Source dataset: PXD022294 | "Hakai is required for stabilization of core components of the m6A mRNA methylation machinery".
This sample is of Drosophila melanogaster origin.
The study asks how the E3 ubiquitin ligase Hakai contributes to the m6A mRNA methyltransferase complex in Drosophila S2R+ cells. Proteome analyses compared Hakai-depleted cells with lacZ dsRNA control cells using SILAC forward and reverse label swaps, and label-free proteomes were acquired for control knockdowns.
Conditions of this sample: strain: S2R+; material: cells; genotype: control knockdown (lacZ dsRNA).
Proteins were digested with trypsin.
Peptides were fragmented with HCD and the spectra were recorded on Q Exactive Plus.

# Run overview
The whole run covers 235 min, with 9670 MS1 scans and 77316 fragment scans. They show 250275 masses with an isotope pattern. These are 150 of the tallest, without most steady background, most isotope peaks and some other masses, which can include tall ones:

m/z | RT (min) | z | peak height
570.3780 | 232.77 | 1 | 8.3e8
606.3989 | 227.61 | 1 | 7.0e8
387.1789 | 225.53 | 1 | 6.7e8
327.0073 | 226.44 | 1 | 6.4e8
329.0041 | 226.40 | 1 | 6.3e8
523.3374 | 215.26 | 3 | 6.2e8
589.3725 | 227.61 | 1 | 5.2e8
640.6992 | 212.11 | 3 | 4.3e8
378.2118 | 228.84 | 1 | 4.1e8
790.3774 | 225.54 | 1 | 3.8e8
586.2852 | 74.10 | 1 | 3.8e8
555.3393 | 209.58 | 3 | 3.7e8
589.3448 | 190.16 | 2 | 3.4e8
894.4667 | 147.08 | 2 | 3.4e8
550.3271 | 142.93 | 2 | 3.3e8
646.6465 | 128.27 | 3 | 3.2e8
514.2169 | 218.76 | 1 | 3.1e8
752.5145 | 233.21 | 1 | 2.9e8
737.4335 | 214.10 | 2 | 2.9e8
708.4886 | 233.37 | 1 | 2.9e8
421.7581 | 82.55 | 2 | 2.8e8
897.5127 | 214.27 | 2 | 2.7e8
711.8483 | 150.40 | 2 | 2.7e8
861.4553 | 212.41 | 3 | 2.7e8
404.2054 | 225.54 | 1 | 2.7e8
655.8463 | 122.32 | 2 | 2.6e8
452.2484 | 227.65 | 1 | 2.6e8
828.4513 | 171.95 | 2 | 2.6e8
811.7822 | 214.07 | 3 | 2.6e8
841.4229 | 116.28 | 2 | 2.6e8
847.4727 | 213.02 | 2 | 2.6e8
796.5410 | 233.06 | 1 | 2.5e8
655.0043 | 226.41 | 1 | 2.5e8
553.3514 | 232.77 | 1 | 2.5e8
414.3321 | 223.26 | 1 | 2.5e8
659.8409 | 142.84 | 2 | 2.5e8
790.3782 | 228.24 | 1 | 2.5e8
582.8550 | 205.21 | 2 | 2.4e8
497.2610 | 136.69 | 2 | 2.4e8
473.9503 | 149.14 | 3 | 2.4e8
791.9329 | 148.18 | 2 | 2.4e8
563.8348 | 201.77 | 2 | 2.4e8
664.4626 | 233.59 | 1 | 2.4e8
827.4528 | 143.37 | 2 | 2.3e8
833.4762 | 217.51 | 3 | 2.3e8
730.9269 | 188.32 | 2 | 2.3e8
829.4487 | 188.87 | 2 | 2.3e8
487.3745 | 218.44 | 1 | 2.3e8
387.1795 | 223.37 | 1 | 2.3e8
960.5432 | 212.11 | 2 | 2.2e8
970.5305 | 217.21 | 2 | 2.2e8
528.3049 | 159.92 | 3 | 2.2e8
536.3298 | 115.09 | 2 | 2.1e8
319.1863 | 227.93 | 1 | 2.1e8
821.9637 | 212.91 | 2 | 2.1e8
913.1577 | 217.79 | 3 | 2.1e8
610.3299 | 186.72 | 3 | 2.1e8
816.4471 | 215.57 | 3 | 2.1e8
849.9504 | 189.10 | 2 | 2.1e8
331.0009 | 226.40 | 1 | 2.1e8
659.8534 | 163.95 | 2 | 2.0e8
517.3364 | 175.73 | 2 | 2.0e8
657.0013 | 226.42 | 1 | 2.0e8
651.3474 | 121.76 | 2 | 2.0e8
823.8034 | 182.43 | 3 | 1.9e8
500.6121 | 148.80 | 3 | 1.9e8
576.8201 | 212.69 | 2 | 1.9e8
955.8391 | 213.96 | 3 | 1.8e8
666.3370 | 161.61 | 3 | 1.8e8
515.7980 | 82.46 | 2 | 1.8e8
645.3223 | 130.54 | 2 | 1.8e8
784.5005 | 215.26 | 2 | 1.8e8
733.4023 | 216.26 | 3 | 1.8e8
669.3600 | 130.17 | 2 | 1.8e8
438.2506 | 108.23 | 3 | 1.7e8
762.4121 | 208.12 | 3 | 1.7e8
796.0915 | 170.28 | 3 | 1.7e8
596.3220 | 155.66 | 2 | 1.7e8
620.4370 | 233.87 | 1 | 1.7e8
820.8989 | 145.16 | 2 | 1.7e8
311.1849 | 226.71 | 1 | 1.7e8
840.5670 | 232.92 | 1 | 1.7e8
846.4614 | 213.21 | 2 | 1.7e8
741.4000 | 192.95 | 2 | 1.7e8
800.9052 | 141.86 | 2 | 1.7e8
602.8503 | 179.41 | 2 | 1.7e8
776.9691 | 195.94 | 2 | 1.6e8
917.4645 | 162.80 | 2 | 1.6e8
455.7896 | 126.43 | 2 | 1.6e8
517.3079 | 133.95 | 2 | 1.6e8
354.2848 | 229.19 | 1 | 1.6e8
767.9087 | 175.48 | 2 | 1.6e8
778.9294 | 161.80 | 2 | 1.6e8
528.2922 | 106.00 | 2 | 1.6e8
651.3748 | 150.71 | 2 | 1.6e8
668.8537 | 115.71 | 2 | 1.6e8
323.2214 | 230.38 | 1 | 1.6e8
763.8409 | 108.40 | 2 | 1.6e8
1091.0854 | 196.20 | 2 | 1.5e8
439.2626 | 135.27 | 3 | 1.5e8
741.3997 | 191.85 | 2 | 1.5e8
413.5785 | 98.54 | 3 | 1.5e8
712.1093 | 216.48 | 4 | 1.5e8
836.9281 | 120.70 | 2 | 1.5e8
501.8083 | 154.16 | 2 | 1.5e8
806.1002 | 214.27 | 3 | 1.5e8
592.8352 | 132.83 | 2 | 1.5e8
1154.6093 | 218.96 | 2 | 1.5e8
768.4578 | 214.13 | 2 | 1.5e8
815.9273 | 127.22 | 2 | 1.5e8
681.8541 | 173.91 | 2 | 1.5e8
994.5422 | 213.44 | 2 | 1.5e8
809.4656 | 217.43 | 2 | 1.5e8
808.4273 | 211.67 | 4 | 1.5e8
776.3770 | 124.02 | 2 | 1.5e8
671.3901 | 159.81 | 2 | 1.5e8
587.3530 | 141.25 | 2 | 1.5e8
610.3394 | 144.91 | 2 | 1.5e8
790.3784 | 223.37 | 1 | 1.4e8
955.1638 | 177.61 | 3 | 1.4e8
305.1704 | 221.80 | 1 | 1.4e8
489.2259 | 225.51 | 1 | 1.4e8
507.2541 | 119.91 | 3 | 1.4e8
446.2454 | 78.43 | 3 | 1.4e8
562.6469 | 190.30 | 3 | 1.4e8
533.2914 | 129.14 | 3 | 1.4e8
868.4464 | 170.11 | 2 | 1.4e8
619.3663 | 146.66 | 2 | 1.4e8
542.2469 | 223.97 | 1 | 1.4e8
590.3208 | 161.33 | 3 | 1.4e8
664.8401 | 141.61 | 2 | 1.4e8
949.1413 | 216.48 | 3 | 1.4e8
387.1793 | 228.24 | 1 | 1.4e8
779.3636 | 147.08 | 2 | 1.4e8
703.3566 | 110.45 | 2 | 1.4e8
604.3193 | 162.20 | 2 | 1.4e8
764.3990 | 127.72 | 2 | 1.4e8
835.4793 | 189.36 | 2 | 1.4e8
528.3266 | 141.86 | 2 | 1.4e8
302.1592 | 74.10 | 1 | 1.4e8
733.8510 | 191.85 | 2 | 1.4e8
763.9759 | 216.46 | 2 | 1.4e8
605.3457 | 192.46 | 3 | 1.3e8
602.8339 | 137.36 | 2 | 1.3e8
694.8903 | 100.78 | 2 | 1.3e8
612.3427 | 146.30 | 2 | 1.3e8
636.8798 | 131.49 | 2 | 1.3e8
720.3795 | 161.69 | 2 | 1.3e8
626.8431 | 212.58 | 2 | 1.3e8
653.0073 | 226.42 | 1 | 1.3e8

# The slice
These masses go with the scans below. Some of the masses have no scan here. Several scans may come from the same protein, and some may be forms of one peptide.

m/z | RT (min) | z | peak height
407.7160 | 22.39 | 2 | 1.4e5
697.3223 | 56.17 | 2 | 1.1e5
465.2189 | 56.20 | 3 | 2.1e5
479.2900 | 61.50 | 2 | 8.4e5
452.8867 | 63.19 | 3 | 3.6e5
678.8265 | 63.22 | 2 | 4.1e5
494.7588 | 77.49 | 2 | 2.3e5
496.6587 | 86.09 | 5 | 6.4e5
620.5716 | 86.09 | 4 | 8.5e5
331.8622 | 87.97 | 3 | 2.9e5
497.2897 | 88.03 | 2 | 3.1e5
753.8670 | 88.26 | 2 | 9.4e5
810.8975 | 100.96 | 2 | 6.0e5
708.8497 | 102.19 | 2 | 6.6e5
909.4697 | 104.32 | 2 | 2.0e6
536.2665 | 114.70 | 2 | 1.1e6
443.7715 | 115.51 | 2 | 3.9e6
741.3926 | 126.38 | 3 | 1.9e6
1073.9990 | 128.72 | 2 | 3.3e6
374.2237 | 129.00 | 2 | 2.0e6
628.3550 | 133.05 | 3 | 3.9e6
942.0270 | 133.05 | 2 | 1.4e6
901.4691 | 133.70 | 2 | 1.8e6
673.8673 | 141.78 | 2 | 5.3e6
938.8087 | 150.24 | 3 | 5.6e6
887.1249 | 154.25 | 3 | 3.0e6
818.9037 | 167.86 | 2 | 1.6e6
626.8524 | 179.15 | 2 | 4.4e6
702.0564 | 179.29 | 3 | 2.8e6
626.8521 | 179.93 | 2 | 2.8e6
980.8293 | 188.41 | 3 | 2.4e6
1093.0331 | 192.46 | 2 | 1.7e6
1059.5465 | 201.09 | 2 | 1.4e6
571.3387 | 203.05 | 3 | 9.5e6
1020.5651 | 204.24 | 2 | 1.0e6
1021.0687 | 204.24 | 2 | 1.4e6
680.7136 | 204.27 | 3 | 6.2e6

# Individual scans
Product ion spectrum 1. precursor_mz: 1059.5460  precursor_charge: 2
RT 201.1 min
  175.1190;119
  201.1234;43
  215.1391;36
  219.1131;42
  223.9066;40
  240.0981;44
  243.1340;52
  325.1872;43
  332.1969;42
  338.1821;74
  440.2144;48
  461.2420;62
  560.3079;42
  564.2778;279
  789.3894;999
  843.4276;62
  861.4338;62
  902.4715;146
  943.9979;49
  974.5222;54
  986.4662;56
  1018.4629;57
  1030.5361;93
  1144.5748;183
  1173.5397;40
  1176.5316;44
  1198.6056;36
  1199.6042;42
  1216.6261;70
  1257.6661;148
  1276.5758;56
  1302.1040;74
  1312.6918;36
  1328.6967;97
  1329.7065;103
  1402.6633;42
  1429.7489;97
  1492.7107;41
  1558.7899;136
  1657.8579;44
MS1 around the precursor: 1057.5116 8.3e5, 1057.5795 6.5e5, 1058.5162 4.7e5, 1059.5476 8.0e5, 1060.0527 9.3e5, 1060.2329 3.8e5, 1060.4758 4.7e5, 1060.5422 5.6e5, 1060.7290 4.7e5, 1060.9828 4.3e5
Proposed peptide: FALEVETALNQIPQPEYR [99%]
Source protein: Probable phosphorylase b kinase regulatory subunit alpha (CG7766, Q9W391)
Peak annotations:
175.1190 → y1
338.1821 → y2
564.2778 → y4
789.3894 → y6
902.4715 → y7
1030.5361 → y8
1144.5748 → y9
1257.6661 → y10
1328.6967 → y11
1429.7489 → y12
1558.7899 → y13
1657.8579 → y14
219.1131 → b2
332.1969 → b3
461.2420 → b4
560.3079 → b5
861.4338 → b8
974.5222 → b9
1216.6261 → b11
1329.7065 → b12
843.4276 → b8-H2O
1198.6056 → b11-H2O
1199.6042 → b11-NH3
215.1391 → internal LE-CO
243.1340 → internal LE

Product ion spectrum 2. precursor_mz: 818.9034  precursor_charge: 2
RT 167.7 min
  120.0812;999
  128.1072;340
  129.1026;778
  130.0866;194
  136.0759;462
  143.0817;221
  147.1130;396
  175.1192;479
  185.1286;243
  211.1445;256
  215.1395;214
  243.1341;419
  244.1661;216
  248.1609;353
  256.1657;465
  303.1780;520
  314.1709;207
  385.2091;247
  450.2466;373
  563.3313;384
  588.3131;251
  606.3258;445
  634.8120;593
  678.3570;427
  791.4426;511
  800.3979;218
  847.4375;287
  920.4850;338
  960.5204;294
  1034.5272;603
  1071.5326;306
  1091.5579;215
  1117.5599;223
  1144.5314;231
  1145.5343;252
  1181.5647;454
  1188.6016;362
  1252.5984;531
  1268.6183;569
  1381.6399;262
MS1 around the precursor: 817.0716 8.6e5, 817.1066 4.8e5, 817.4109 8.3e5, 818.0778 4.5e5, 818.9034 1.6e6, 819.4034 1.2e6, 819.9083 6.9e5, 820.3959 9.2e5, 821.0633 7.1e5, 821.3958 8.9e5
Proposed peptide: AALEAM(ox)NELDLFGAR [99%]
Source protein: Probable phosphorylase b kinase regulatory subunit alpha (CG7766, Q9W391)
Peak annotations:
175.1192 → y1
303.1780 → y3
450.2466 → y4
563.3313 → y5
678.3570 → y6
791.4426 → y7
920.4850 → y8
1034.5272 → y9
1181.5647 → y10
1252.5984 → y11
1381.6399 → y12
143.0817 → b2
256.1657 → b3
385.2091 → b4
1117.5599 → y10-CH4SO
1188.6016 → y11-CH4SO
185.1286 → internal AL
215.1395 → internal LE-CO
243.1341 → internal LE
314.1709 → internal ALE
120.0812 → immonium F

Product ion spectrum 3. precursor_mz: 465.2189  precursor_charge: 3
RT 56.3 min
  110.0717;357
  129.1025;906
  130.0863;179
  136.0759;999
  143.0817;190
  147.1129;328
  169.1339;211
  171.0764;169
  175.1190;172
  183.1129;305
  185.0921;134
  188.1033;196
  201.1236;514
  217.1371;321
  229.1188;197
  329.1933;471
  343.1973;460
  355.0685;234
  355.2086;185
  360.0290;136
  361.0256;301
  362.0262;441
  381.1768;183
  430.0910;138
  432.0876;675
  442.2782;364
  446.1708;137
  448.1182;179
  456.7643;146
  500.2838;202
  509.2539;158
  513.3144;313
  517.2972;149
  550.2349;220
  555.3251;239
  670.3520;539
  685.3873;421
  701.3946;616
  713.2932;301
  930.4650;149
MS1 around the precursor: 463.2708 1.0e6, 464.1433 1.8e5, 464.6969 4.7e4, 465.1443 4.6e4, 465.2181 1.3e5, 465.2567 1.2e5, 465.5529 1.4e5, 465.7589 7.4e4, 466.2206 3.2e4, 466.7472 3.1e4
Proposed peptide: M(ox)TQSPYDSLHAK [99%]
Source protein: Probable phosphorylase b kinase regulatory subunit alpha (CG7766, Q9W391)
Peak annotations:
147.1129 → y1
355.2086 → y3
555.3251 → y5
670.3520 → y6
930.4650 → y8
509.2539 → y9++
129.1025 → y1-H2O
130.0863 → y1-NH3
201.1236 → y2-NH3
185.0921 → b2-CH4SO
446.1708 → b4-H2O
110.0717 → immonium H
136.0759 → immonium Y
Likely co-fragmented peptide: EVSTALGPR (2+), giving y1 175.1190, b2 229.1188, y3 329.1933, y4 442.2782, y5 513.3144, y7 701.3946

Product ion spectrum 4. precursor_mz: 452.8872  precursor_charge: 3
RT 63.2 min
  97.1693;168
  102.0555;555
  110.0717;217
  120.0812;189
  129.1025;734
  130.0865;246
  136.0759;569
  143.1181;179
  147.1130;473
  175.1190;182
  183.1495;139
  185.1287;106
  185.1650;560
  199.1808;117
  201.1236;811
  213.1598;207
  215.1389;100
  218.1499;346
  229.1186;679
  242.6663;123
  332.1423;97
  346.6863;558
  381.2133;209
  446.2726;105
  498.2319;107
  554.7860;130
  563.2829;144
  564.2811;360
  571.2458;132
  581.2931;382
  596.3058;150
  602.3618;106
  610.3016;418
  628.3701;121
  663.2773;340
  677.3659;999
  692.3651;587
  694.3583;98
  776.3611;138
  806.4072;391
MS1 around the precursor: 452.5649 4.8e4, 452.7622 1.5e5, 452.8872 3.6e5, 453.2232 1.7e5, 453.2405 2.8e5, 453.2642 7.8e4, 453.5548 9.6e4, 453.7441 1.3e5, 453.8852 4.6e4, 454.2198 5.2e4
Proposed peptide: M(ox)TREELEAYAK [99%]
Source protein: Claspin (Claspin, Q8IRB5)
Peak annotations:
147.1130 → y1
218.1499 → y2
381.2133 → y3
581.2931 → y5
554.7860 → y9++
663.2773 → b5
332.1423 → b5++
776.3611 → b6
129.1025 → y1-H2O
130.0865 → y1-NH3
201.1236 → y2-NH3
563.2829 → y5-H2O
596.3058 → y10-H2O++
102.0555 → immonium E
136.0759 → immonium Y

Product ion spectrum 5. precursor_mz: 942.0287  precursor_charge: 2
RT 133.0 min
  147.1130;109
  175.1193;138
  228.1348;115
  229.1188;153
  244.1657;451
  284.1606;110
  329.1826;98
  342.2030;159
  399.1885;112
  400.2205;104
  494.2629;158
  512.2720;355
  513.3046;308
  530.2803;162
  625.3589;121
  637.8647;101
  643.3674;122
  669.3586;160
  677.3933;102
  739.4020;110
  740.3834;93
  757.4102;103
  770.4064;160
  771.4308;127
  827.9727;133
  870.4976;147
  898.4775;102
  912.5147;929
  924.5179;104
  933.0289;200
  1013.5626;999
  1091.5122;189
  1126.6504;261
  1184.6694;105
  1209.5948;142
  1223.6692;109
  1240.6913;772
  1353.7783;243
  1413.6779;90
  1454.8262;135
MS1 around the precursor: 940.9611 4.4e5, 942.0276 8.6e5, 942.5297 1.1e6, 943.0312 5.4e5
Proposed peptide: LDLSTINITPSSKPATPK [99%]
Source protein: Claspin (Claspin, Q8IRB5)
Peak annotations:
147.1130 → y1
244.1657 → y2
513.3046 → y5
912.5147 → y9
1013.5626 → y10
1126.6504 → y11
1240.6913 → y12
1353.7783 → y13
677.3933 → y13++
1454.8262 → y14
771.4308 → y15++
827.9727 → y16++
229.1188 → b2
342.2030 → b3
530.2803 → b5
643.3674 → b6
757.4102 → b7
870.4976 → b8
1223.6692 → y12-NH3
512.2720 → b5-H2O
625.3589 → b6-H2O
739.4020 → b7-H2O
740.3834 → b7-NH3
933.0289 → parent-H2O++
228.1348 → internal IN
329.1826 → internal TIN
400.2205 → internal PSSK

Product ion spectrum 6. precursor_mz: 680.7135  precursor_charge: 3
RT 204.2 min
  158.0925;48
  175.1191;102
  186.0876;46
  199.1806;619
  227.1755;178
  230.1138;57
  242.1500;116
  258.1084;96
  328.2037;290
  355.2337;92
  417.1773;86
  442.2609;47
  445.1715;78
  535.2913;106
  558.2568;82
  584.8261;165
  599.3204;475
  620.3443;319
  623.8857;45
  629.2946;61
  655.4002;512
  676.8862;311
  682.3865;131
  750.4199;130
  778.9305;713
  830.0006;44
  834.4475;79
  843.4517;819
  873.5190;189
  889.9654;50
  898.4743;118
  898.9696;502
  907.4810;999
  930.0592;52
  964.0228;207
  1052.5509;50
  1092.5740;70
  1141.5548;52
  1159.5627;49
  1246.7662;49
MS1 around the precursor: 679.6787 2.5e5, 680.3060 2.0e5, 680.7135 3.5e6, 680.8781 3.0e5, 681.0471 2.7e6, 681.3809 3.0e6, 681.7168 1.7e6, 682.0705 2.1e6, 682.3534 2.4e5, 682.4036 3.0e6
Proposed peptide: LLQEGFLAVGELDPLNRR [99%]
Source protein: Probable phosphorylase b kinase regulatory subunit alpha (CG7766, Q9W391)
Peak annotations:
175.1191 → y1
655.4002 → y5
328.2037 → y5++
442.2609 → y7++
535.2913 → y9++
584.8261 → y10++
620.3443 → y11++
676.8862 → y12++
750.4199 → y13++
778.9305 → y14++
843.4517 → y15++
907.4810 → y16++
964.0228 → y17++
227.1755 → b2
355.2337 → b3
158.0925 → y1-NH3
1052.5509 → y9-NH3
834.4475 → y15-H2O++
898.4743 → y16-H2O++
898.9696 → y16-NH3++
199.1806 → a2
230.1138 → internal QE-CO
242.1500 → internal LQ
258.1084 → internal QE

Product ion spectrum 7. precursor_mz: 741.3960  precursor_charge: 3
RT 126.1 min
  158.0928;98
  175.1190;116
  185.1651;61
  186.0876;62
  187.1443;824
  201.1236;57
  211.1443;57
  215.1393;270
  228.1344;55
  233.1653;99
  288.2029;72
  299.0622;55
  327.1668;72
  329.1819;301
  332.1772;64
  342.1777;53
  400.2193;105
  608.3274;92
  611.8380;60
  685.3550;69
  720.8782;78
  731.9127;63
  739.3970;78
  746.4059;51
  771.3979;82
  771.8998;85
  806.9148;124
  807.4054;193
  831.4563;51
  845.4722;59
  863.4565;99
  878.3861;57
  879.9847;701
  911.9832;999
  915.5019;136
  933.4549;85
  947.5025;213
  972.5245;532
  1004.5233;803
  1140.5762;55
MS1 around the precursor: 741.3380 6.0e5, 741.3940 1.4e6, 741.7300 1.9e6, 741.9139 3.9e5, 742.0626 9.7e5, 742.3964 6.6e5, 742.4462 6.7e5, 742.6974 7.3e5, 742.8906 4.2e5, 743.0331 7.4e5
Proposed peptide: TINAPLATALAGGSPM(ox)PSRQPR [90%]
Source protein: Claspin (Claspin, Q8IRB5)
Peak annotations:
175.1190 → y1
685.3550 → y13++
720.8782 → y14++
771.3979 → y15++
806.9148 → y16++
863.4565 → y17++
947.5025 → y19++
1004.5233 → y20++
215.1393 → b2
329.1819 → b3
400.2193 → b4
911.9832 → b19++
158.0928 → y1-NH3
739.3970 → y15-CH4SO++
831.4563 → y17-CH4SO++
915.5019 → y19-CH4SO++
972.5245 → y20-CH4SO++
187.1443 → a2
186.0876 → internal NA
211.1443 → internal PL
228.1344 → internal IN
771.8998 → y15++ isotope

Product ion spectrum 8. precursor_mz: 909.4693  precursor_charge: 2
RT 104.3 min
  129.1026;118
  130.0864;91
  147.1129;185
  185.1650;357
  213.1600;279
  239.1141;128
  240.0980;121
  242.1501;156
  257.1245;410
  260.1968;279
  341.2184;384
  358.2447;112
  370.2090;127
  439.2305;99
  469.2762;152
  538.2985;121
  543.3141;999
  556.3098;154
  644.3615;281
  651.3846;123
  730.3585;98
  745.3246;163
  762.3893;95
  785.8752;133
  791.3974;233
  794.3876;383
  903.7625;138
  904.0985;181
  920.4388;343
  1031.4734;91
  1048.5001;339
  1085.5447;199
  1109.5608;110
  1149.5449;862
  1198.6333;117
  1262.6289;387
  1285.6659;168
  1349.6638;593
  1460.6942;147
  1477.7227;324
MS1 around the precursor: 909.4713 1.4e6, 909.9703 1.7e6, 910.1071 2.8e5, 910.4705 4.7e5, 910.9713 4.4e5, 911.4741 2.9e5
Proposed peptide: VLQQSLTQEM(ox)TPGELK [99%]
Source protein: Probable phosphorylase b kinase regulatory subunit alpha (CG7766, Q9W391)
Peak annotations:
147.1129 → y1
260.1968 → y2
543.3141 → y5
644.3615 → y6
791.3974 → y7
920.4388 → y8
1048.5001 → y9
1149.5449 → y10
1262.6289 → y11
1349.6638 → y12
1477.7227 → y13
213.1600 → b2
341.2184 → b3
469.2762 → b4
556.3098 → b5
129.1026 → y1-H2O
130.0864 → y1-NH3
1031.4734 → y9-NH3
1085.5447 → y10-CH4SO
1198.6333 → y11-CH4SO
1285.6659 → y12-CH4SO
1460.6942 → y13-NH3
730.3585 → y13-H2O++
794.3876 → y14-H2O++
538.2985 → b5-H2O
651.3846 → b6-H2O
185.1650 → a2
242.1501 → internal LQ
257.1245 → internal QQ
370.2090 → internal LQQ

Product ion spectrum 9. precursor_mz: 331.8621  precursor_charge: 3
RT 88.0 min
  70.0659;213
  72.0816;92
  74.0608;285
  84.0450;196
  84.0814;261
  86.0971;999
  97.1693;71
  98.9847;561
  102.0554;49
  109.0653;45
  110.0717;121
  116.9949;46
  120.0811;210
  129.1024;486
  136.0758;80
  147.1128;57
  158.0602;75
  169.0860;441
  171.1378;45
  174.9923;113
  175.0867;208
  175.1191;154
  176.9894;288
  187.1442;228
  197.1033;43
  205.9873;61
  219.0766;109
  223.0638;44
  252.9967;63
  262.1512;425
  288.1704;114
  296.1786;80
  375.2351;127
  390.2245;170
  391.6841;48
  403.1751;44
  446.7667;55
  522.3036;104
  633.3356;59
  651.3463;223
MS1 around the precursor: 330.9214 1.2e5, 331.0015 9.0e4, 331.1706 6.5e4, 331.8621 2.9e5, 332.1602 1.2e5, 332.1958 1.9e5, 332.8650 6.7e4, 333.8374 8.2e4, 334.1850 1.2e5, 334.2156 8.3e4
Proposed peptide: TLKEFLSR [99%]
Source protein: Claspin (Claspin, Q8IRB5)
Peak annotations:
175.1191 → y1
262.1512 → y2
375.2351 → y3
522.3036 → y4
651.3463 → y5
390.2245 → y6++
446.7667 → y7++
633.3356 → y5-H2O
74.0608 → a1
187.1442 → a2
84.0450 → immonium E-H2O
84.0814 → immonium K-NH3
86.0971 → immonium L/I
102.0554 → immonium E
120.0811 → immonium F

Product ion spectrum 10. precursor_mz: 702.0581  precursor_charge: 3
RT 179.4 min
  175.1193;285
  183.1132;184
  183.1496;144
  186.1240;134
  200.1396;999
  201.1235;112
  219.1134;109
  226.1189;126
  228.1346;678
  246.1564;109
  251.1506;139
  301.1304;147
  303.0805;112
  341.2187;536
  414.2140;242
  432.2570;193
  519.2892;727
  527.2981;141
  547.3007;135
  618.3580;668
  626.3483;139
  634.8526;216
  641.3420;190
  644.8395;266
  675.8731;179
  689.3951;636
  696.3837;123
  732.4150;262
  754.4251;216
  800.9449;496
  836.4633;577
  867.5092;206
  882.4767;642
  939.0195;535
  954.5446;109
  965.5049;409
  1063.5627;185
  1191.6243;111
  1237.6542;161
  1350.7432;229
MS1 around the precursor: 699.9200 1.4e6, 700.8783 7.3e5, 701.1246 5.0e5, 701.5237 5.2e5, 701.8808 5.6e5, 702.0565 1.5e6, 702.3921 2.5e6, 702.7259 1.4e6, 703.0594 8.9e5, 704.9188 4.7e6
Proposed peptide: NLLYHILSGKEFAVSSVAR [99%]
Source protein: Probable phosphorylase b kinase regulatory subunit alpha (CG7766, Q9W391)
Peak annotations:
175.1193 → y1
246.1564 → y2
432.2570 → y4
519.2892 → y5
618.3580 → y6
689.3951 → y7
836.4633 → y8
965.5049 → y9
547.3007 → y10++
1237.6542 → y12
1350.7432 → y13
675.8731 → y13++
732.4150 → y14++
800.9449 → y15++
882.4767 → y16++
939.0195 → y17++
626.3483 → y17+++
228.1346 → b2
341.2187 → b3
641.3420 → b5
754.4251 → b6
867.5092 → b7
954.5446 → b8
634.8526 → b11++
200.1396 → a2
696.3837 → parent-NH3+++
183.1132 → internal LS-H2O
186.1240 → internal GK
201.1235 → internal LS
219.1134 → internal FA
251.1506 → internal HI
301.1304 → internal YH
414.2140 → internal LYH
527.2981 → internal LLYH

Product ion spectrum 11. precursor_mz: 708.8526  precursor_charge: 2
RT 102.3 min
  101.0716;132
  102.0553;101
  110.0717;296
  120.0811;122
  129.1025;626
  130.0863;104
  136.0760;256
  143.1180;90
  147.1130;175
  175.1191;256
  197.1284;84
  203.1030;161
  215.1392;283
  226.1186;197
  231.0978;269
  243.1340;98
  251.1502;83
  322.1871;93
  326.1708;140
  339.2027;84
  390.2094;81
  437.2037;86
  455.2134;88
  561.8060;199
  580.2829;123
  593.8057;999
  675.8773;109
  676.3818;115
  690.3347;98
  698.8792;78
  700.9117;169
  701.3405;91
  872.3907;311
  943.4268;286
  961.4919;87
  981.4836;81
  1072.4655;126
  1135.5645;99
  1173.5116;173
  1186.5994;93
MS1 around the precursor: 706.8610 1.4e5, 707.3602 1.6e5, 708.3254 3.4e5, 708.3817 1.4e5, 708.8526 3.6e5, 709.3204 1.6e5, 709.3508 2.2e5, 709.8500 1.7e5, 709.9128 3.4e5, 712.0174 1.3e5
Proposed peptide: TEPQLFHEM(ox)LR [55%]
Source protein: Probable phosphorylase b kinase regulatory subunit alpha (CG7766, Q9W391), if the peptide is right
Peak annotations:
175.1191 → y1
701.3405 → y5
961.4919 → y7
1186.5994 → y9
593.8057 → y9++
231.0978 → b2
561.8060 → y9-CH4SO++
203.1030 → a2
339.2027 → internal PQL
101.0716 → immonium Q
102.0553 → immonium E
110.0717 → immonium H
120.0811 → immonium F

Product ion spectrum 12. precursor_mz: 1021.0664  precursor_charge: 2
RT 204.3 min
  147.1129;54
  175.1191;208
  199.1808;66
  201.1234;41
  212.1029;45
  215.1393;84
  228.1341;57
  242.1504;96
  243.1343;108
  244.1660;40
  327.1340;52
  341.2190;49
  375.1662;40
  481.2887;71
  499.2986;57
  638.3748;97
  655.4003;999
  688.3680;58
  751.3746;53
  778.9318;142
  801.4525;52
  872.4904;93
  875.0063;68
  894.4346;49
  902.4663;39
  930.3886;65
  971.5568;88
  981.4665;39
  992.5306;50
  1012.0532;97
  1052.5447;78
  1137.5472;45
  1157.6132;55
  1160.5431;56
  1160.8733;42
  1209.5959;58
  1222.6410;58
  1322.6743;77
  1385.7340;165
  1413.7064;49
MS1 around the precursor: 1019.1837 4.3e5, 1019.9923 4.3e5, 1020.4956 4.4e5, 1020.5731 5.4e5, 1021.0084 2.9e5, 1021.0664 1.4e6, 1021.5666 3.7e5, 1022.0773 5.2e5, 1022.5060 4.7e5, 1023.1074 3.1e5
Proposed peptide: LLQEGFLAVGELDPLNRR via the M+1 peak [90%]
Source protein: Probable phosphorylase b kinase regulatory subunit alpha (CG7766, Q9W391)
Peak annotations:
175.1191 → y1
655.4003 → y5
778.9318 → y14++
688.3680 → b6
801.4525 → b7
872.4904 → b8
971.5568 → b9
1157.6132 → b11
1385.7340 → b13
638.3748 → y5-NH3
1052.5447 → y9-NH3
199.1808 → a2
1012.0532 → parent-NH3++
215.1393 → internal EL-CO
228.1341 → internal LN
242.1504 → internal LQ
243.1343 → internal EL
341.2190 → internal LAVG
481.2887 → internal PLNR

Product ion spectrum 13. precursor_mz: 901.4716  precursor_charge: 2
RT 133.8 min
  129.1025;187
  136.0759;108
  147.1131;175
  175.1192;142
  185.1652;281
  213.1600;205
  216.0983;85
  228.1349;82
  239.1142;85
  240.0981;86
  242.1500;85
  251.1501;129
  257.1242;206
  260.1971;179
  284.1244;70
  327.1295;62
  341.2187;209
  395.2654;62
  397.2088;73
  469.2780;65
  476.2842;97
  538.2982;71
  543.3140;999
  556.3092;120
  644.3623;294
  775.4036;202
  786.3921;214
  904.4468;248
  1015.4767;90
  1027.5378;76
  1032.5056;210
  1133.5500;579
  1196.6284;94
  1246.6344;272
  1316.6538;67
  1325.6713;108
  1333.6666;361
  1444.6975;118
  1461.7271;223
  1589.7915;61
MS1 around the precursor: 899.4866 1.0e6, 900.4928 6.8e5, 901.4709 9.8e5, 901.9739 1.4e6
Relative to scan 8, the neutral mass is about 16.00 Da lighter. Recurring here: scan 8's b2, b3, b4, b5, y1, y2, y5 and y6. Moved by the same mass: that scan's y7 to 775.4036, y8 to 904.4468, y9 to 1032.5056, y10 to 1133.5500, y11 to 1246.6344.
Proposed peptide: VLQQSLTQEMTPGELK [99%]
Source protein: Probable phosphorylase b kinase regulatory subunit alpha (CG7766, Q9W391)
Peak annotations:
147.1131 → y1
260.1971 → y2
543.3140 → y5
644.3623 → y6
775.4036 → y7
904.4468 → y8
1032.5056 → y9
1133.5500 → y10
1246.6344 → y11
1333.6666 → y12
1461.7271 → y13
1589.7915 → y14
213.1600 → b2
341.2187 → b3
469.2780 → b4
556.3092 → b5
1027.5378 → b9
129.1025 → y1-H2O
1015.4767 → y9-NH3
1444.6975 → y13-NH3
786.3921 → y14-H2O++
538.2982 → b5-H2O
185.1652 → a2
216.0983 → internal QS
242.1500 → internal LQ
257.1242 → internal QQ
284.1244 → internal PGE
397.2088 → internal PGEL

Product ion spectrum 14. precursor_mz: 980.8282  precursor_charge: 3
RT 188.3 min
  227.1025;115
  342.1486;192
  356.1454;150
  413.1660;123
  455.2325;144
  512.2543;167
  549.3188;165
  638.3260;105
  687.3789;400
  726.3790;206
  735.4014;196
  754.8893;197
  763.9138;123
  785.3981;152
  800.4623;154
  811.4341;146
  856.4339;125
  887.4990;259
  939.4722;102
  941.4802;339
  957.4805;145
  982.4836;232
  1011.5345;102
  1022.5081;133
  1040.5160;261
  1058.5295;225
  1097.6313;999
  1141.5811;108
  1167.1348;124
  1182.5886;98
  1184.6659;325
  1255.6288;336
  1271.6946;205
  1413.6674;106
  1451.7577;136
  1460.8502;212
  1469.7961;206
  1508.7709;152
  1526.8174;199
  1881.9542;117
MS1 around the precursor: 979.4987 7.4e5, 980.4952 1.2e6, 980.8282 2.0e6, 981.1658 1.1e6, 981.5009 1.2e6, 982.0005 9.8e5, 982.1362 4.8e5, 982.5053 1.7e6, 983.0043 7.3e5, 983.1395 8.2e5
Proposed peptide: QSHVSVFATTPEEGPTSSPLSLGNDLIR via the M+1 peak [90%]
Source protein: Probable phosphorylase b kinase regulatory subunit alpha (CG7766, Q9W391)
Peak annotations:
687.3789 → y6
800.4623 → y7
887.4990 → y8
1097.6313 → y10
549.3188 → y10++
1184.6659 → y11
1271.6946 → y12
1469.7961 → y14
735.4014 → y14++
1526.8174 → y15
763.9138 → y15++
1881.9542 → y18
941.4802 → y18++
638.3260 → b6
785.3981 → b7
856.4339 → b8
957.4805 → b9
1058.5295 → b10
1413.6674 → b13
939.4722 → b9-H2O
1040.5160 → b10-H2O
227.1025 → internal PE
356.1454 → internal PEE
413.1660 → internal PEEG

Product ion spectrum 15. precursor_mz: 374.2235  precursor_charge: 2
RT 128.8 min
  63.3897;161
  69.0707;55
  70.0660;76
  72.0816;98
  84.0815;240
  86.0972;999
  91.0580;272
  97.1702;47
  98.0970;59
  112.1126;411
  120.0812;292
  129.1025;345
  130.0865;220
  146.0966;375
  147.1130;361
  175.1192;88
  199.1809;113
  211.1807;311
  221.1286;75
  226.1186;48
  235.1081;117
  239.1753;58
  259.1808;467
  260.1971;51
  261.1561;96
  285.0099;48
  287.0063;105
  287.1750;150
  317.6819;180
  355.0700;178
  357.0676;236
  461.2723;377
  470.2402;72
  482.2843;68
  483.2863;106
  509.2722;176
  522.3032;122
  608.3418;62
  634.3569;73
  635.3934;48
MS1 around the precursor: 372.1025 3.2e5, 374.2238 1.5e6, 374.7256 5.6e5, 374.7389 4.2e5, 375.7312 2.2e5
Proposed peptide: VMLGSLK [25%]
Source protein: Probable phosphorylase b kinase regulatory subunit alpha (CG7766, Q9W391), if the peptide is right
Peak annotations:
147.1130 → y1
260.1971 → y2
129.1025 → y1-H2O
130.0865 → y1-NH3
470.2402 → b5-H2O
72.0816 → immonium V
84.0815 → immonium K-NH3
86.0972 → immonium L/I

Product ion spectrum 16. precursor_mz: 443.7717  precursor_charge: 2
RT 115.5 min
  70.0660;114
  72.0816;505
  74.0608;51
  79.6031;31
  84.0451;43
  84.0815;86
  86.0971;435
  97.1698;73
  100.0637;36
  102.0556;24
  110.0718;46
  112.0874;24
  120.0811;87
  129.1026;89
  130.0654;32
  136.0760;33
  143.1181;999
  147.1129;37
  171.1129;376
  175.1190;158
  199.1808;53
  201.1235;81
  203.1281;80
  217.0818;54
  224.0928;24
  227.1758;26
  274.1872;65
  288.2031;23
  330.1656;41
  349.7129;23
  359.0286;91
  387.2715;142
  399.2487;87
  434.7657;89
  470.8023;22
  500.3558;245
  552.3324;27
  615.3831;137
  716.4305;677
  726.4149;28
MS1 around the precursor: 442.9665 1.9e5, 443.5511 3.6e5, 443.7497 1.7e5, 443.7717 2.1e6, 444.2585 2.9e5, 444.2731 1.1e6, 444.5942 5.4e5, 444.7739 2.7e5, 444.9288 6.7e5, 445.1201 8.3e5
Proposed peptide: AVTDLLVR [99%]
Source protein: Probable phosphorylase b kinase regulatory subunit alpha (CG7766, Q9W391)
Peak annotations:
175.1190 → y1
274.1872 → y2
387.2715 → y3
500.3558 → y4
615.3831 → y5
716.4305 → y6
171.1129 → b2
349.7129 → y6-H2O++
399.2487 → y7-H2O++
143.1181 → a2
434.7657 → parent-H2O++
199.1808 → internal LL-CO
201.1235 → internal VT
217.0818 → internal TD
227.1758 → internal LL
330.1656 → internal TDL
72.0816 → immonium V
74.0608 → immonium T
86.0971 → immonium L/I
112.0874 → immonium R-NH3

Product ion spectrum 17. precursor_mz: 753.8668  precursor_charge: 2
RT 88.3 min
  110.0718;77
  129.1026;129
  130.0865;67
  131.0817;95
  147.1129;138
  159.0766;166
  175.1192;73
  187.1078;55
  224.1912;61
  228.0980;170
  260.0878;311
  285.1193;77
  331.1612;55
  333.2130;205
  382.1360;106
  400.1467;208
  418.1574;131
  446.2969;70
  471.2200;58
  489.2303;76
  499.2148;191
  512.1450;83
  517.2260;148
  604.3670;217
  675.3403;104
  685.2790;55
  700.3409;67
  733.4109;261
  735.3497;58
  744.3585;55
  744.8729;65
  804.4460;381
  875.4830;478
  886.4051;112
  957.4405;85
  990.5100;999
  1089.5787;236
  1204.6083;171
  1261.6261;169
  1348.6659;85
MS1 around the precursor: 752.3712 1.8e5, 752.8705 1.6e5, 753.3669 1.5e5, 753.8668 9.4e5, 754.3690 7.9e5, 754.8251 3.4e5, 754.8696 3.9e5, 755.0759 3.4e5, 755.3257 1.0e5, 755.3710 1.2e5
Proposed peptide: GTSGDVDAAEGTISVK [99%]
Source protein: Claspin (Claspin, Q8IRB5)
Peak annotations:
147.1129 → y1
333.2130 → y3
446.2969 → y4
604.3670 → y6
733.4109 → y7
804.4460 → y8
875.4830 → y9
990.5100 → y10
1089.5787 → y11
1204.6083 → y12
1261.6261 → y13
1348.6659 → y14
159.0766 → b2
418.1574 → b5
517.2260 → b6
129.1026 → y1-H2O
130.0865 → y1-NH3
228.0980 → b3-H2O
285.1193 → b4-H2O
400.1467 → b5-H2O
499.2148 → b6-H2O
685.2790 → b8-H2O
131.0817 → a2
489.2303 → a6
187.1078 → internal SV
260.0878 → internal SGD

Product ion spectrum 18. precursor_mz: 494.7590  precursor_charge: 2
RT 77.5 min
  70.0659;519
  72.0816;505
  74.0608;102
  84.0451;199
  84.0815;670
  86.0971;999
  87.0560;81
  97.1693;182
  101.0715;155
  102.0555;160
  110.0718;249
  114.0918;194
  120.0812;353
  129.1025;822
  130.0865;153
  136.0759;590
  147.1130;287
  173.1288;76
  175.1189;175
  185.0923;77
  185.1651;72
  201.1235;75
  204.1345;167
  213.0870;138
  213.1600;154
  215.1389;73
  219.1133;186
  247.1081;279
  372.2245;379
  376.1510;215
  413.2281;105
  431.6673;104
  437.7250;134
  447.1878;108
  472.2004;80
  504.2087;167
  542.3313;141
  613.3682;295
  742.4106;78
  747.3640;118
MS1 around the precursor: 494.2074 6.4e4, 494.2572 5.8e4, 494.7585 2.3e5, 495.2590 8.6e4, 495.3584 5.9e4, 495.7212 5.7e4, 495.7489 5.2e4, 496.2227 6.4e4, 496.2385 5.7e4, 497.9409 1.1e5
Proposed peptide: no peptide assigned

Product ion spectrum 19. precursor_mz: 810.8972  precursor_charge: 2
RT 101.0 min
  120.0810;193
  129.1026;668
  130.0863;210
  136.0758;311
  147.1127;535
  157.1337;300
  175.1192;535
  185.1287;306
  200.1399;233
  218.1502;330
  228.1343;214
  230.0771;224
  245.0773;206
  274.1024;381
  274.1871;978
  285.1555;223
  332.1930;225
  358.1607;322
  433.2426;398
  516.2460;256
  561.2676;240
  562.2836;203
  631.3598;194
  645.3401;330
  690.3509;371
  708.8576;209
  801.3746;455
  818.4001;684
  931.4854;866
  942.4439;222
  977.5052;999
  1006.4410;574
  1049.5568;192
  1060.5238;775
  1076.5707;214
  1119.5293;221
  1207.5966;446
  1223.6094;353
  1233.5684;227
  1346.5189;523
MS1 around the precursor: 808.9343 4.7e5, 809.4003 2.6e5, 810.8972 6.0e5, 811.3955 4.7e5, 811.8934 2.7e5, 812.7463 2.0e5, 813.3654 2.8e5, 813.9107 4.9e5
Proposed peptide: LADNFEIQQETNAK [99%]
Source protein: Claspin (Claspin, Q8IRB5)
Peak annotations:
147.1127 → y1
218.1502 → y2
332.1930 → y3
433.2426 → y4
562.2836 → y5
818.4001 → y7
931.4854 → y8
1060.5238 → y9
1207.5966 → y10
185.1287 → b2
561.2676 → b5
129.1026 → y1-H2O
130.0863 → y1-NH3
200.1399 → y2-H2O
801.3746 → y7-NH3
157.1337 → a2
230.0771 → internal DN
120.0810 → immonium F

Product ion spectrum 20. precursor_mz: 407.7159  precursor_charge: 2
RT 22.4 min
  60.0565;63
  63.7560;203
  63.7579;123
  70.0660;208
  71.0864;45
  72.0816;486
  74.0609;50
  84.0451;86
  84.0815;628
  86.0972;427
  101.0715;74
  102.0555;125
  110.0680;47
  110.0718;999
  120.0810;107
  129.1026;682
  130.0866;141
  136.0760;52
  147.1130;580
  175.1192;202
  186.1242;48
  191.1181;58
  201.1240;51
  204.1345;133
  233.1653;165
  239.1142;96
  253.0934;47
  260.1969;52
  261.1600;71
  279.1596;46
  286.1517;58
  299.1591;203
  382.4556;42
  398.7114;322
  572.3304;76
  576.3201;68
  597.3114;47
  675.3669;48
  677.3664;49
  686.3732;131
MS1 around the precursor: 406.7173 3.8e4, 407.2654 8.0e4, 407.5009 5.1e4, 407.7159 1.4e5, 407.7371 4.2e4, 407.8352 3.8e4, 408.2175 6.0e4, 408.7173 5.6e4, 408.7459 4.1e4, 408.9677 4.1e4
Proposed peptide: HTAGMLGK [99%]
Source protein: Probable phosphorylase b kinase regulatory subunit alpha (CG7766, Q9W391)
Peak annotations:
147.1130 → y1
204.1345 → y2
576.3201 → y6
677.3664 → y7
239.1142 → b2
129.1026 → y1-H2O
130.0866 → y1-NH3
186.1242 → y2-H2O
398.7114 → parent-H2O++
74.0609 → immonium T
84.0815 → immonium K-NH3
86.0972 → immonium L/I
110.0718 → immonium H

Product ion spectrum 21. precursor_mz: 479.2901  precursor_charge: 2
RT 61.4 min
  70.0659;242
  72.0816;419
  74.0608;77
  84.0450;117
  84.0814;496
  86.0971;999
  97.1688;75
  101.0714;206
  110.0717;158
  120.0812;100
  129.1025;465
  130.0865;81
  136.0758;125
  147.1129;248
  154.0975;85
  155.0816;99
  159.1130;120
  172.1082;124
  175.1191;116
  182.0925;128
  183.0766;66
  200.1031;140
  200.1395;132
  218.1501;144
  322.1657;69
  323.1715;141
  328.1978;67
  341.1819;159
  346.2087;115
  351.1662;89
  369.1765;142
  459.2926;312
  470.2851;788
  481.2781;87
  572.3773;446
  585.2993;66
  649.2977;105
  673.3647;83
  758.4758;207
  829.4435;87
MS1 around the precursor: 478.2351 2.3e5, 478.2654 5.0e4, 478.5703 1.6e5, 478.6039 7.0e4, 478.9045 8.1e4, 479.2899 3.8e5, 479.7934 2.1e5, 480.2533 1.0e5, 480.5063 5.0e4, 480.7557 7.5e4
Proposed peptide: QASVIIQAK [99%]
Source protein: AT08590p (Ccdc6, Q8IHE7)
Peak annotations:
147.1129 → y1
218.1501 → y2
346.2087 → y3
459.2926 → y4
572.3773 → y5
758.4758 → y7
200.1031 → b2
129.1025 → y1-H2O
130.0865 → y1-NH3
200.1395 → y2-H2O
328.1978 → y3-H2O
182.0925 → b2-H2O
183.0766 → b2-NH3
369.1765 → b4-NH3
481.2781 → b5-H2O
101.0714 → a1
172.1082 → a2
470.2851 → parent-H2O++
72.0816 → immonium V
84.0450 → immonium Q-NH3
84.0814 → immonium K-NH3
86.0971 → immonium L/I

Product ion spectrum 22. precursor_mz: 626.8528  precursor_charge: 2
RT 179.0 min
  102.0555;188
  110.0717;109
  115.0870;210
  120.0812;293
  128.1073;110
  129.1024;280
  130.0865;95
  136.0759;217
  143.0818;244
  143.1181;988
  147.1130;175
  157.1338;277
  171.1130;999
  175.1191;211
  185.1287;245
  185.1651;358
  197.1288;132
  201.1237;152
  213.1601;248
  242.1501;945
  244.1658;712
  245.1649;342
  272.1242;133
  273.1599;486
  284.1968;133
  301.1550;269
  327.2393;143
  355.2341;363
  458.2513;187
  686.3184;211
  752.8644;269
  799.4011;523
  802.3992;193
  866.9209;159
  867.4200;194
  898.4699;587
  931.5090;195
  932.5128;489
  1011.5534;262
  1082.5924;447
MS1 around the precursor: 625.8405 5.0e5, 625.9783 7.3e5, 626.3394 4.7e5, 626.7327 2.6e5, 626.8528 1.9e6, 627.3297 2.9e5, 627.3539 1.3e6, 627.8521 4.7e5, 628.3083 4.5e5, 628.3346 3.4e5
Proposed peptide: AVALVLDC(nem)VPK [99%]
Source protein: Probable phosphorylase b kinase regulatory subunit alpha (CG7766, Q9W391)
Peak annotations:
147.1130 → y1
244.1658 → y2
686.3184 → y5
799.4011 → y6
898.4699 → y7
1011.5534 → y8
1082.5924 → y9
171.1130 → b2
242.1501 → b3
355.2341 → b4
129.1024 → y1-H2O
130.0865 → y1-NH3
143.1181 → a2
327.2393 → a4
157.1338 → internal AL-CO
185.1287 → internal AL
185.1651 → internal LV-CO
197.1288 → internal VP
213.1601 → internal LV
284.1968 → internal VAL

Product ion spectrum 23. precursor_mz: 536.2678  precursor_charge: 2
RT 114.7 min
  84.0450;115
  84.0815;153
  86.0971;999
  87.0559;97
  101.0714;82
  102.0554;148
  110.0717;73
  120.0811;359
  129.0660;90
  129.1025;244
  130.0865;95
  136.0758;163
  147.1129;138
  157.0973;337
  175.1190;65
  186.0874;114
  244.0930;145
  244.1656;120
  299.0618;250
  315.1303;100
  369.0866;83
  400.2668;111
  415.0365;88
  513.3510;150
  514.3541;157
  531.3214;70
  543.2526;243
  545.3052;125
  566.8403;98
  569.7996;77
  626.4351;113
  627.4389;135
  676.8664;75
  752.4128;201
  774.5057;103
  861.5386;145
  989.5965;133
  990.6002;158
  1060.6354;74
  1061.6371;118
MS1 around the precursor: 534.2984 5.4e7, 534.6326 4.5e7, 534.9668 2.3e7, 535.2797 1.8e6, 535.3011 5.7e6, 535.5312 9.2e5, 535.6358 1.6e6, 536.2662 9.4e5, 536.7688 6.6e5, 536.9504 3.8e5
Proposed peptide: C(nem)QGLAIEGR [65%]
Source protein: Probable phosphorylase b kinase regulatory subunit alpha (CG7766, Q9W391), if the peptide is right
Peak annotations:
175.1190 → y1
545.3052 → y5
84.0450 → immonium E-H2O
86.0971 → immonium L/I
101.0714 → immonium Q
102.0554 → immonium E

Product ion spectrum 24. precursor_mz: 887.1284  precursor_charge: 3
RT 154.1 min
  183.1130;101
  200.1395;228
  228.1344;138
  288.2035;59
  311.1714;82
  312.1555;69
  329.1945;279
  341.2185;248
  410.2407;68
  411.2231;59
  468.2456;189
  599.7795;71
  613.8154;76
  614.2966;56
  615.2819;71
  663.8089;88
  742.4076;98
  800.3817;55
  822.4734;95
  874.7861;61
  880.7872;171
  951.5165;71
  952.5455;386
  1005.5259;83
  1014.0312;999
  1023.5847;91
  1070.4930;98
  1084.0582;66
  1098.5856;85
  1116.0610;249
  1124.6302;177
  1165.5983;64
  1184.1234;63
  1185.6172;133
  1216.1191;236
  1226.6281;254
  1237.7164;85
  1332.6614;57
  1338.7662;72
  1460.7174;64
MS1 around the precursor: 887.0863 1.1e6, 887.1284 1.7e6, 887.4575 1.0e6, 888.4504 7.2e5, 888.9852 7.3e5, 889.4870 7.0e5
Proposed peptide: QVTVGM(ox)PPNNEHTITAPLPEVELR via the M+1 peak [90%]
Source protein: Probable phosphorylase b kinase regulatory subunit alpha (CG7766, Q9W391)
Peak annotations:
288.2035 → y2
742.4076 → y6
952.5455 → y8
1023.5847 → y9
1124.6302 → y10
1237.7164 → y11
1338.7662 → y12
1014.0312 → y18++
1116.0610 → y20++
1165.5983 → y21++
1216.1191 → y22++
228.1344 → b2
1005.5259 → y18-NH3++
1084.0582 → y20-CH4SO++
1184.1234 → y22-CH4SO++
311.1714 → b3-H2O
312.1555 → b3-NH3
410.2407 → b4-H2O
411.2231 → b4-NH3
468.2456 → b5-NH3
614.2966 → b6-H2O
615.2819 → b6-NH3
200.1395 → a2
880.7872 → parent-H2O+++

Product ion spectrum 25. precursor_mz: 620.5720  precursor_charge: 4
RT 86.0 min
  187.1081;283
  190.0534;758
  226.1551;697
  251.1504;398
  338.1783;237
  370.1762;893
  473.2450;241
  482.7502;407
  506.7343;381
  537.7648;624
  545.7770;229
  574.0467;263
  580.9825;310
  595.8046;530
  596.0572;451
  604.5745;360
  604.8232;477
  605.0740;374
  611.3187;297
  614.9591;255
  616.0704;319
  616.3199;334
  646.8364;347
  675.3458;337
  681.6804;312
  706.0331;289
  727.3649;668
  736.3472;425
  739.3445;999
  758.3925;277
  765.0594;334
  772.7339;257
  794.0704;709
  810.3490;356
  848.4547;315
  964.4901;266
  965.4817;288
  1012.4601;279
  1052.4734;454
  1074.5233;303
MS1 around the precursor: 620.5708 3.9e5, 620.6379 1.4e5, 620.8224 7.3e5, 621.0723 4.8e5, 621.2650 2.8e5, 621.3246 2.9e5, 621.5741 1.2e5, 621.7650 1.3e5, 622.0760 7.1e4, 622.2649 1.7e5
Proposed peptide: VSIHLHEEEIAKEPKPGAGYM(ox)K [99%]
Source protein: Claspin (Claspin, Q8IRB5)
Peak annotations:
739.3445 → y7
370.1762 → y7++
964.4901 → y9
482.7502 → y9++
611.3187 → y11++
646.8364 → y12++
965.4817 → y17++
681.6804 → y18+++
727.3649 → y19+++
545.7770 → y19++++
765.0594 → y20+++
574.0467 → y20++++
794.0704 → y21+++
595.8046 → y21++++
187.1081 → b2
473.2450 → b8++
1074.5233 → b9
537.7648 → b9++
758.3925 → b13++
580.9825 → b15+++
675.3458 → y7-CH4SO
338.1783 → y7-CH4SO++
604.5745 → parent-CH4SO++++
616.0704 → parent-H2O++++
616.3199 → parent-NH3++++
226.1551 → internal PK
251.1504 → internal IH
596.0572 → y21++++ isotope
604.8232 → parent-CH4SO++++ isotope
605.0740 → parent-CH4SO++++ 2nd isotope

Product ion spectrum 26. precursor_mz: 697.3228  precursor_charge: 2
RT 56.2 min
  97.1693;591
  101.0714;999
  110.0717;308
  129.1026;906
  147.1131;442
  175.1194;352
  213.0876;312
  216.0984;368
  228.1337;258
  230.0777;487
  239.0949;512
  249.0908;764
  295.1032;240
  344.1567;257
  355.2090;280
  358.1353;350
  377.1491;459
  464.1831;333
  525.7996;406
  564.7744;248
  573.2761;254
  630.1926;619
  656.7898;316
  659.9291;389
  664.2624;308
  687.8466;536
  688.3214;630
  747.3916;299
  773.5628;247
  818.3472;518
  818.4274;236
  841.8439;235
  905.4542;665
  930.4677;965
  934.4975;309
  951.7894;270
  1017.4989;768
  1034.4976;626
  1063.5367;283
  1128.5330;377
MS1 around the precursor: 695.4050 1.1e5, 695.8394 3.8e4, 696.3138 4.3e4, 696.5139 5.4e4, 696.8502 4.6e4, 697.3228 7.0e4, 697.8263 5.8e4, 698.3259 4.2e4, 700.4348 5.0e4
The same neutral mass as scan 3, at another charge and at about the same time. Shared peaks include scan 3's y1, y3 and y8.
Proposed peptide: M(ox)TQSPYDSLHAK [90%]
Source protein: Probable phosphorylase b kinase regulatory subunit alpha (CG7766, Q9W391)
Peak annotations:
147.1131 → y1
355.2090 → y3
930.4677 → y8
1017.4989 → y9
249.0908 → b2
377.1491 → b3
464.1831 → b4
129.1026 → y1-H2O
1128.5330 → y10-NH3
564.7744 → y10-NH3++
688.3214 → parent-H2O++
101.0714 → immonium Q
110.0717 → immonium H

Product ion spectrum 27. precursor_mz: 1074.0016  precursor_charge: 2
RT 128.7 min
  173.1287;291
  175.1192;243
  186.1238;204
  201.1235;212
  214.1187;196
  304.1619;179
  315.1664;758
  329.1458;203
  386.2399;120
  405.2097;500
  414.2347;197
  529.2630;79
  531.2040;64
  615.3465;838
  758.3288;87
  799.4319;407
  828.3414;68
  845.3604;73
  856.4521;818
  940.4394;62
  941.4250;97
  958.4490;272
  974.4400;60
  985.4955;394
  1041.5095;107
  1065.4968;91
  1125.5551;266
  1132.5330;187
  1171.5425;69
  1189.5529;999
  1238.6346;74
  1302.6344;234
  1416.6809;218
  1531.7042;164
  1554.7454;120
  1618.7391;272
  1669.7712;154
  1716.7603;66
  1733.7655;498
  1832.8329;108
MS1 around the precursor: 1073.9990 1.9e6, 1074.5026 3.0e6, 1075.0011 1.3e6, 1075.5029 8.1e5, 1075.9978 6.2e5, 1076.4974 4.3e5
Proposed peptide: SINVDSDNLGM(ox)EGPSPLTER [99%]
Source protein: Probable phosphorylase b kinase regulatory subunit alpha (CG7766, Q9W391)
Peak annotations:
175.1192 → y1
304.1619 → y2
405.2097 → y3
615.3465 → y5
799.4319 → y7
856.4521 → y8
985.4955 → y9
1132.5330 → y10
1189.5529 → y11
1302.6344 → y12
1416.6809 → y13
1531.7042 → y14
1618.7391 → y15
1733.7655 → y16
1832.8329 → y17
201.1235 → b2
315.1664 → b3
414.2347 → b4
529.2630 → b5
845.3604 → b8
958.4490 → b9
1125.5551 → y11-CH4SO
1171.5425 → y11-H2O
1238.6346 → y12-CH4SO
1554.7454 → y15-CH4SO
1669.7712 → y16-CH4SO
828.3414 → b8-NH3
940.4394 → b9-H2O
941.4250 → b9-NH3
173.1287 → a2
386.2399 → a4
1065.4968 → parent-NH3++
186.1238 → internal NV-CO
214.1187 → internal NV
329.1458 → internal NVD

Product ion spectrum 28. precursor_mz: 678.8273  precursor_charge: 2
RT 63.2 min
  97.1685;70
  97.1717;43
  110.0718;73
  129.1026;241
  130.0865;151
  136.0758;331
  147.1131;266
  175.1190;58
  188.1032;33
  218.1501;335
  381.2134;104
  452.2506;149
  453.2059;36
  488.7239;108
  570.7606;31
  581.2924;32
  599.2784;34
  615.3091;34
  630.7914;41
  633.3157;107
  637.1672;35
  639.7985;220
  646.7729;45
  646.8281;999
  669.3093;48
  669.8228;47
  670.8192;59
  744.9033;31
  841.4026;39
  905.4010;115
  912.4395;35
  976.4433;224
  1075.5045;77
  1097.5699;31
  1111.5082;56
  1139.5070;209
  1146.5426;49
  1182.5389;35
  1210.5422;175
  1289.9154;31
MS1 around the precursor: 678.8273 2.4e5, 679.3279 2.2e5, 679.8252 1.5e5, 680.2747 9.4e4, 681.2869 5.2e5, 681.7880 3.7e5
Same neutral mass as scan 4, at another charge and at about the same time. Shared peaks include that scan's y1, y2, y3 and y5.
Proposed peptide: M(ox)TREELEAYAK [99%]
Source protein: Claspin (Claspin, Q8IRB5)
Peak annotations:
147.1131 → y1
218.1501 → y2
381.2134 → y3
452.2506 → y4
581.2924 → y5
905.4010 → b7
453.2059 → b7++
976.4433 → b8
488.7239 → b8++
1139.5070 → b9
1210.5422 → b10
129.1026 → y1-H2O
130.0865 → y1-NH3
599.2784 → b5-CH4SO
841.4026 → b7-CH4SO
912.4395 → b8-CH4SO
1075.5045 → b9-CH4SO
1146.5426 → b10-CH4SO
1111.5082 → a9
646.8281 → parent-CH4SO++
669.8228 → parent-H2O++
136.0758 → immonium Y

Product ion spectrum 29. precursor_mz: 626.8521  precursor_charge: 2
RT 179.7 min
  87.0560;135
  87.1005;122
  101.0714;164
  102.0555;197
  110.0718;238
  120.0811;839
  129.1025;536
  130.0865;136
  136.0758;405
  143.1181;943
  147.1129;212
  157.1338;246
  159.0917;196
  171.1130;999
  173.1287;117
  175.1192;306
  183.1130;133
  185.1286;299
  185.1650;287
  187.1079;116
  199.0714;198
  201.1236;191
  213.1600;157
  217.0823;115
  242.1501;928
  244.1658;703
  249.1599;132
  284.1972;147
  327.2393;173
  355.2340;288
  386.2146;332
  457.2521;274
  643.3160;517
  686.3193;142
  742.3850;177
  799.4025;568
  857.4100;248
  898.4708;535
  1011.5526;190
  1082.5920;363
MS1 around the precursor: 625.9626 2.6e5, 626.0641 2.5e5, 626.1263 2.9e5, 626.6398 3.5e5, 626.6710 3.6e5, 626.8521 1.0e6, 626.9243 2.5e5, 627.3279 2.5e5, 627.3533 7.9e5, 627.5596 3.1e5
The same precursor as scan 22. Shared peaks include scan 22's b4, y1, y2, y5, y6, y7, y8 and y9.
Proposed peptide: AVALVLDC(nem)VPK [99%]
Source protein: Probable phosphorylase b kinase regulatory subunit alpha (CG7766, Q9W391)
Peak annotations:
147.1129 → y1
244.1658 → y2
686.3193 → y5
799.4025 → y6
898.4708 → y7
1011.5526 → y8
1082.5920 → y9
171.1130 → b2
242.1501 → b3
355.2340 → b4
129.1025 → y1-H2O
130.0865 → y1-NH3
143.1181 → a2
327.2393 → a4
157.1338 → internal AL-CO
185.1286 → internal AL
185.1650 → internal LV-CO
213.1600 → internal LV
284.1972 → internal VAL

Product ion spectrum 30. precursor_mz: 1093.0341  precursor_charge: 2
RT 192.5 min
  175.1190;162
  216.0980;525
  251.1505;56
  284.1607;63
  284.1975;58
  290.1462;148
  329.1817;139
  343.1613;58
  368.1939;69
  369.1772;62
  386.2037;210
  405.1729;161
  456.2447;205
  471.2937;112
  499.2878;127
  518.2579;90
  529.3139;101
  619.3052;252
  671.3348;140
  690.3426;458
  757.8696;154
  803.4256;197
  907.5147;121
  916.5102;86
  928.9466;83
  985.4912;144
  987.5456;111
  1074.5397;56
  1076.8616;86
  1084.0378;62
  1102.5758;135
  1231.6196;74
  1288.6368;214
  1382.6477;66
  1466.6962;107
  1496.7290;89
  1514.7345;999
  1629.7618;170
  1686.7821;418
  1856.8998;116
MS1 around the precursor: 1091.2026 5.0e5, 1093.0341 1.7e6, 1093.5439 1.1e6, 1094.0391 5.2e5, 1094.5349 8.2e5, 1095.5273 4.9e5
Proposed peptide: SQIGLGDPEGEDALIATIDDR [99%]
Source protein: Probable phosphorylase b kinase regulatory subunit alpha (CG7766, Q9W391)
Peak annotations:
175.1190 → y1
290.1462 → y2
405.1729 → y3
518.2579 → y4
619.3052 → y5
690.3426 → y6
803.4256 → y7
916.5102 → y8
987.5456 → y9
1102.5758 → y10
1231.6196 → y11
1288.6368 → y12
1514.7345 → y14
757.8696 → y14++
1629.7618 → y15
1686.7821 → y16
1856.8998 → y18
928.9466 → y18++
985.4912 → y19++
216.0980 → b2
329.1817 → b3
386.2037 → b4
499.2878 → b5
671.3348 → b7
1382.6477 → b14
1496.7290 → y14-H2O
368.1939 → b4-H2O
369.1772 → b4-NH3
471.2937 → a5
1084.0378 → parent-H2O++
284.1975 → internal IGL
343.1613 → internal GLGD

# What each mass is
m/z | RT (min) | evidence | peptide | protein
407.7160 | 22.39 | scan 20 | HTAGMLGK | CG7766
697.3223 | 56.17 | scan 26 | M(ox)TQSPYDSLHAK | CG7766
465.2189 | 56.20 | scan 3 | M(ox)TQSPYDSLHAK | CG7766
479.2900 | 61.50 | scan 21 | QASVIIQAK | Ccdc6
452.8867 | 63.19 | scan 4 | M(ox)TREELEAYAK | Claspin
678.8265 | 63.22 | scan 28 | M(ox)TREELEAYAK | Claspin
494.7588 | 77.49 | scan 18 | unknown | -
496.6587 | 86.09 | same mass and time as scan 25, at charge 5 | VSIHLHEEEIAKEPKPGAGYM(ox)K | Claspin
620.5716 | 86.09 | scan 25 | VSIHLHEEEIAKEPKPGAGYM(ox)K | Claspin
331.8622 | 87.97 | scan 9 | TLKEFLSR | Claspin
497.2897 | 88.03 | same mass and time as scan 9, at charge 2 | TLKEFLSR | Claspin
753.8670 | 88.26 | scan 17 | GTSGDVDAAEGTISVK | Claspin
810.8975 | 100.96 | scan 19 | LADNFEIQQETNAK | Claspin
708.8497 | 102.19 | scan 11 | TEPQLFHEM(ox)LR (uncertain) | CG7766, if the peptide is right
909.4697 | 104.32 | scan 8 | VLQQSLTQEM(ox)TPGELK | CG7766
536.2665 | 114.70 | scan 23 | C(nem)QGLAIEGR (uncertain) | CG7766, if the peptide is right
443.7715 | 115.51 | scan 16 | AVTDLLVR | CG7766
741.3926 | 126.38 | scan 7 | TINAPLATALAGGSPM(ox)PSRQPR | Claspin
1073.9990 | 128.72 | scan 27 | SINVDSDNLGM(ox)EGPSPLTER | CG7766
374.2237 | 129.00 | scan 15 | VMLGSLK (only a guess) | CG7766, if the peptide is right
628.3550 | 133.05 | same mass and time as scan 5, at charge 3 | LDLSTINITPSSKPATPK | Claspin
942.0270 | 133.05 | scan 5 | LDLSTINITPSSKPATPK | Claspin
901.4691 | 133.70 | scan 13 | VLQQSLTQEMTPGELK | CG7766
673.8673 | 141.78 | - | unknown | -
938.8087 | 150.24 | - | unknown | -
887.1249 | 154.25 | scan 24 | QVTVGM(ox)PPNNEHTITAPLPEVELR via the M+1 peak | CG7766
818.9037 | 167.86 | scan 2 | AALEAM(ox)NELDLFGAR | CG7766
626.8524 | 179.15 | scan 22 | AVALVLDC(nem)VPK | CG7766
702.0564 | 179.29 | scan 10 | NLLYHILSGKEFAVSSVAR | CG7766
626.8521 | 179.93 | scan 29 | AVALVLDC(nem)VPK | CG7766
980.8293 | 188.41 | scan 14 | QSHVSVFATTPEEGPTSSPLSLGNDLIR via the M+1 peak | CG7766
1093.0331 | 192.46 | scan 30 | SQIGLGDPEGEDALIATIDDR | CG7766
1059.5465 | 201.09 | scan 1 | FALEVETALNQIPQPEYR | CG7766
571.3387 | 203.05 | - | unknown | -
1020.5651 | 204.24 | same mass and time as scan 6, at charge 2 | LLQEGFLAVGELDPLNRR | CG7766
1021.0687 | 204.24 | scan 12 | LLQEGFLAVGELDPLNRR via the M+1 peak | CG7766
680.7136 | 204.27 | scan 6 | LLQEGFLAVGELDPLNRR | CG7766

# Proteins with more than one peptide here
- Scans 1, 2, 3, 6, 8, 10, 12, 13, 14, 16, 20, 22, 24, 26, 27, 29 and 30: 13 peptides of Probable phosphorylase b kinase regulatory subunit alpha (CG7766, Q9W391). These scans cover residues 104-115, 207-221, 412-429, 677-696, 712-739, 871-878, 886-893, 896-919, 998-1016, 1033-1053, 1094-1127 and 1228-1238 of its 1247 residues. Scans 11, 15 and 23 may belong here too.
- Scans 4, 5, 7, 9, 17, 19, 25 and 28: 7 peptides of Claspin (Claspin, Q8IRB5). These scans cover residues 529-536, 538-559, 566-576, 683-696, 713-730, 810-831 and 1393-1408 of its 1465 residues.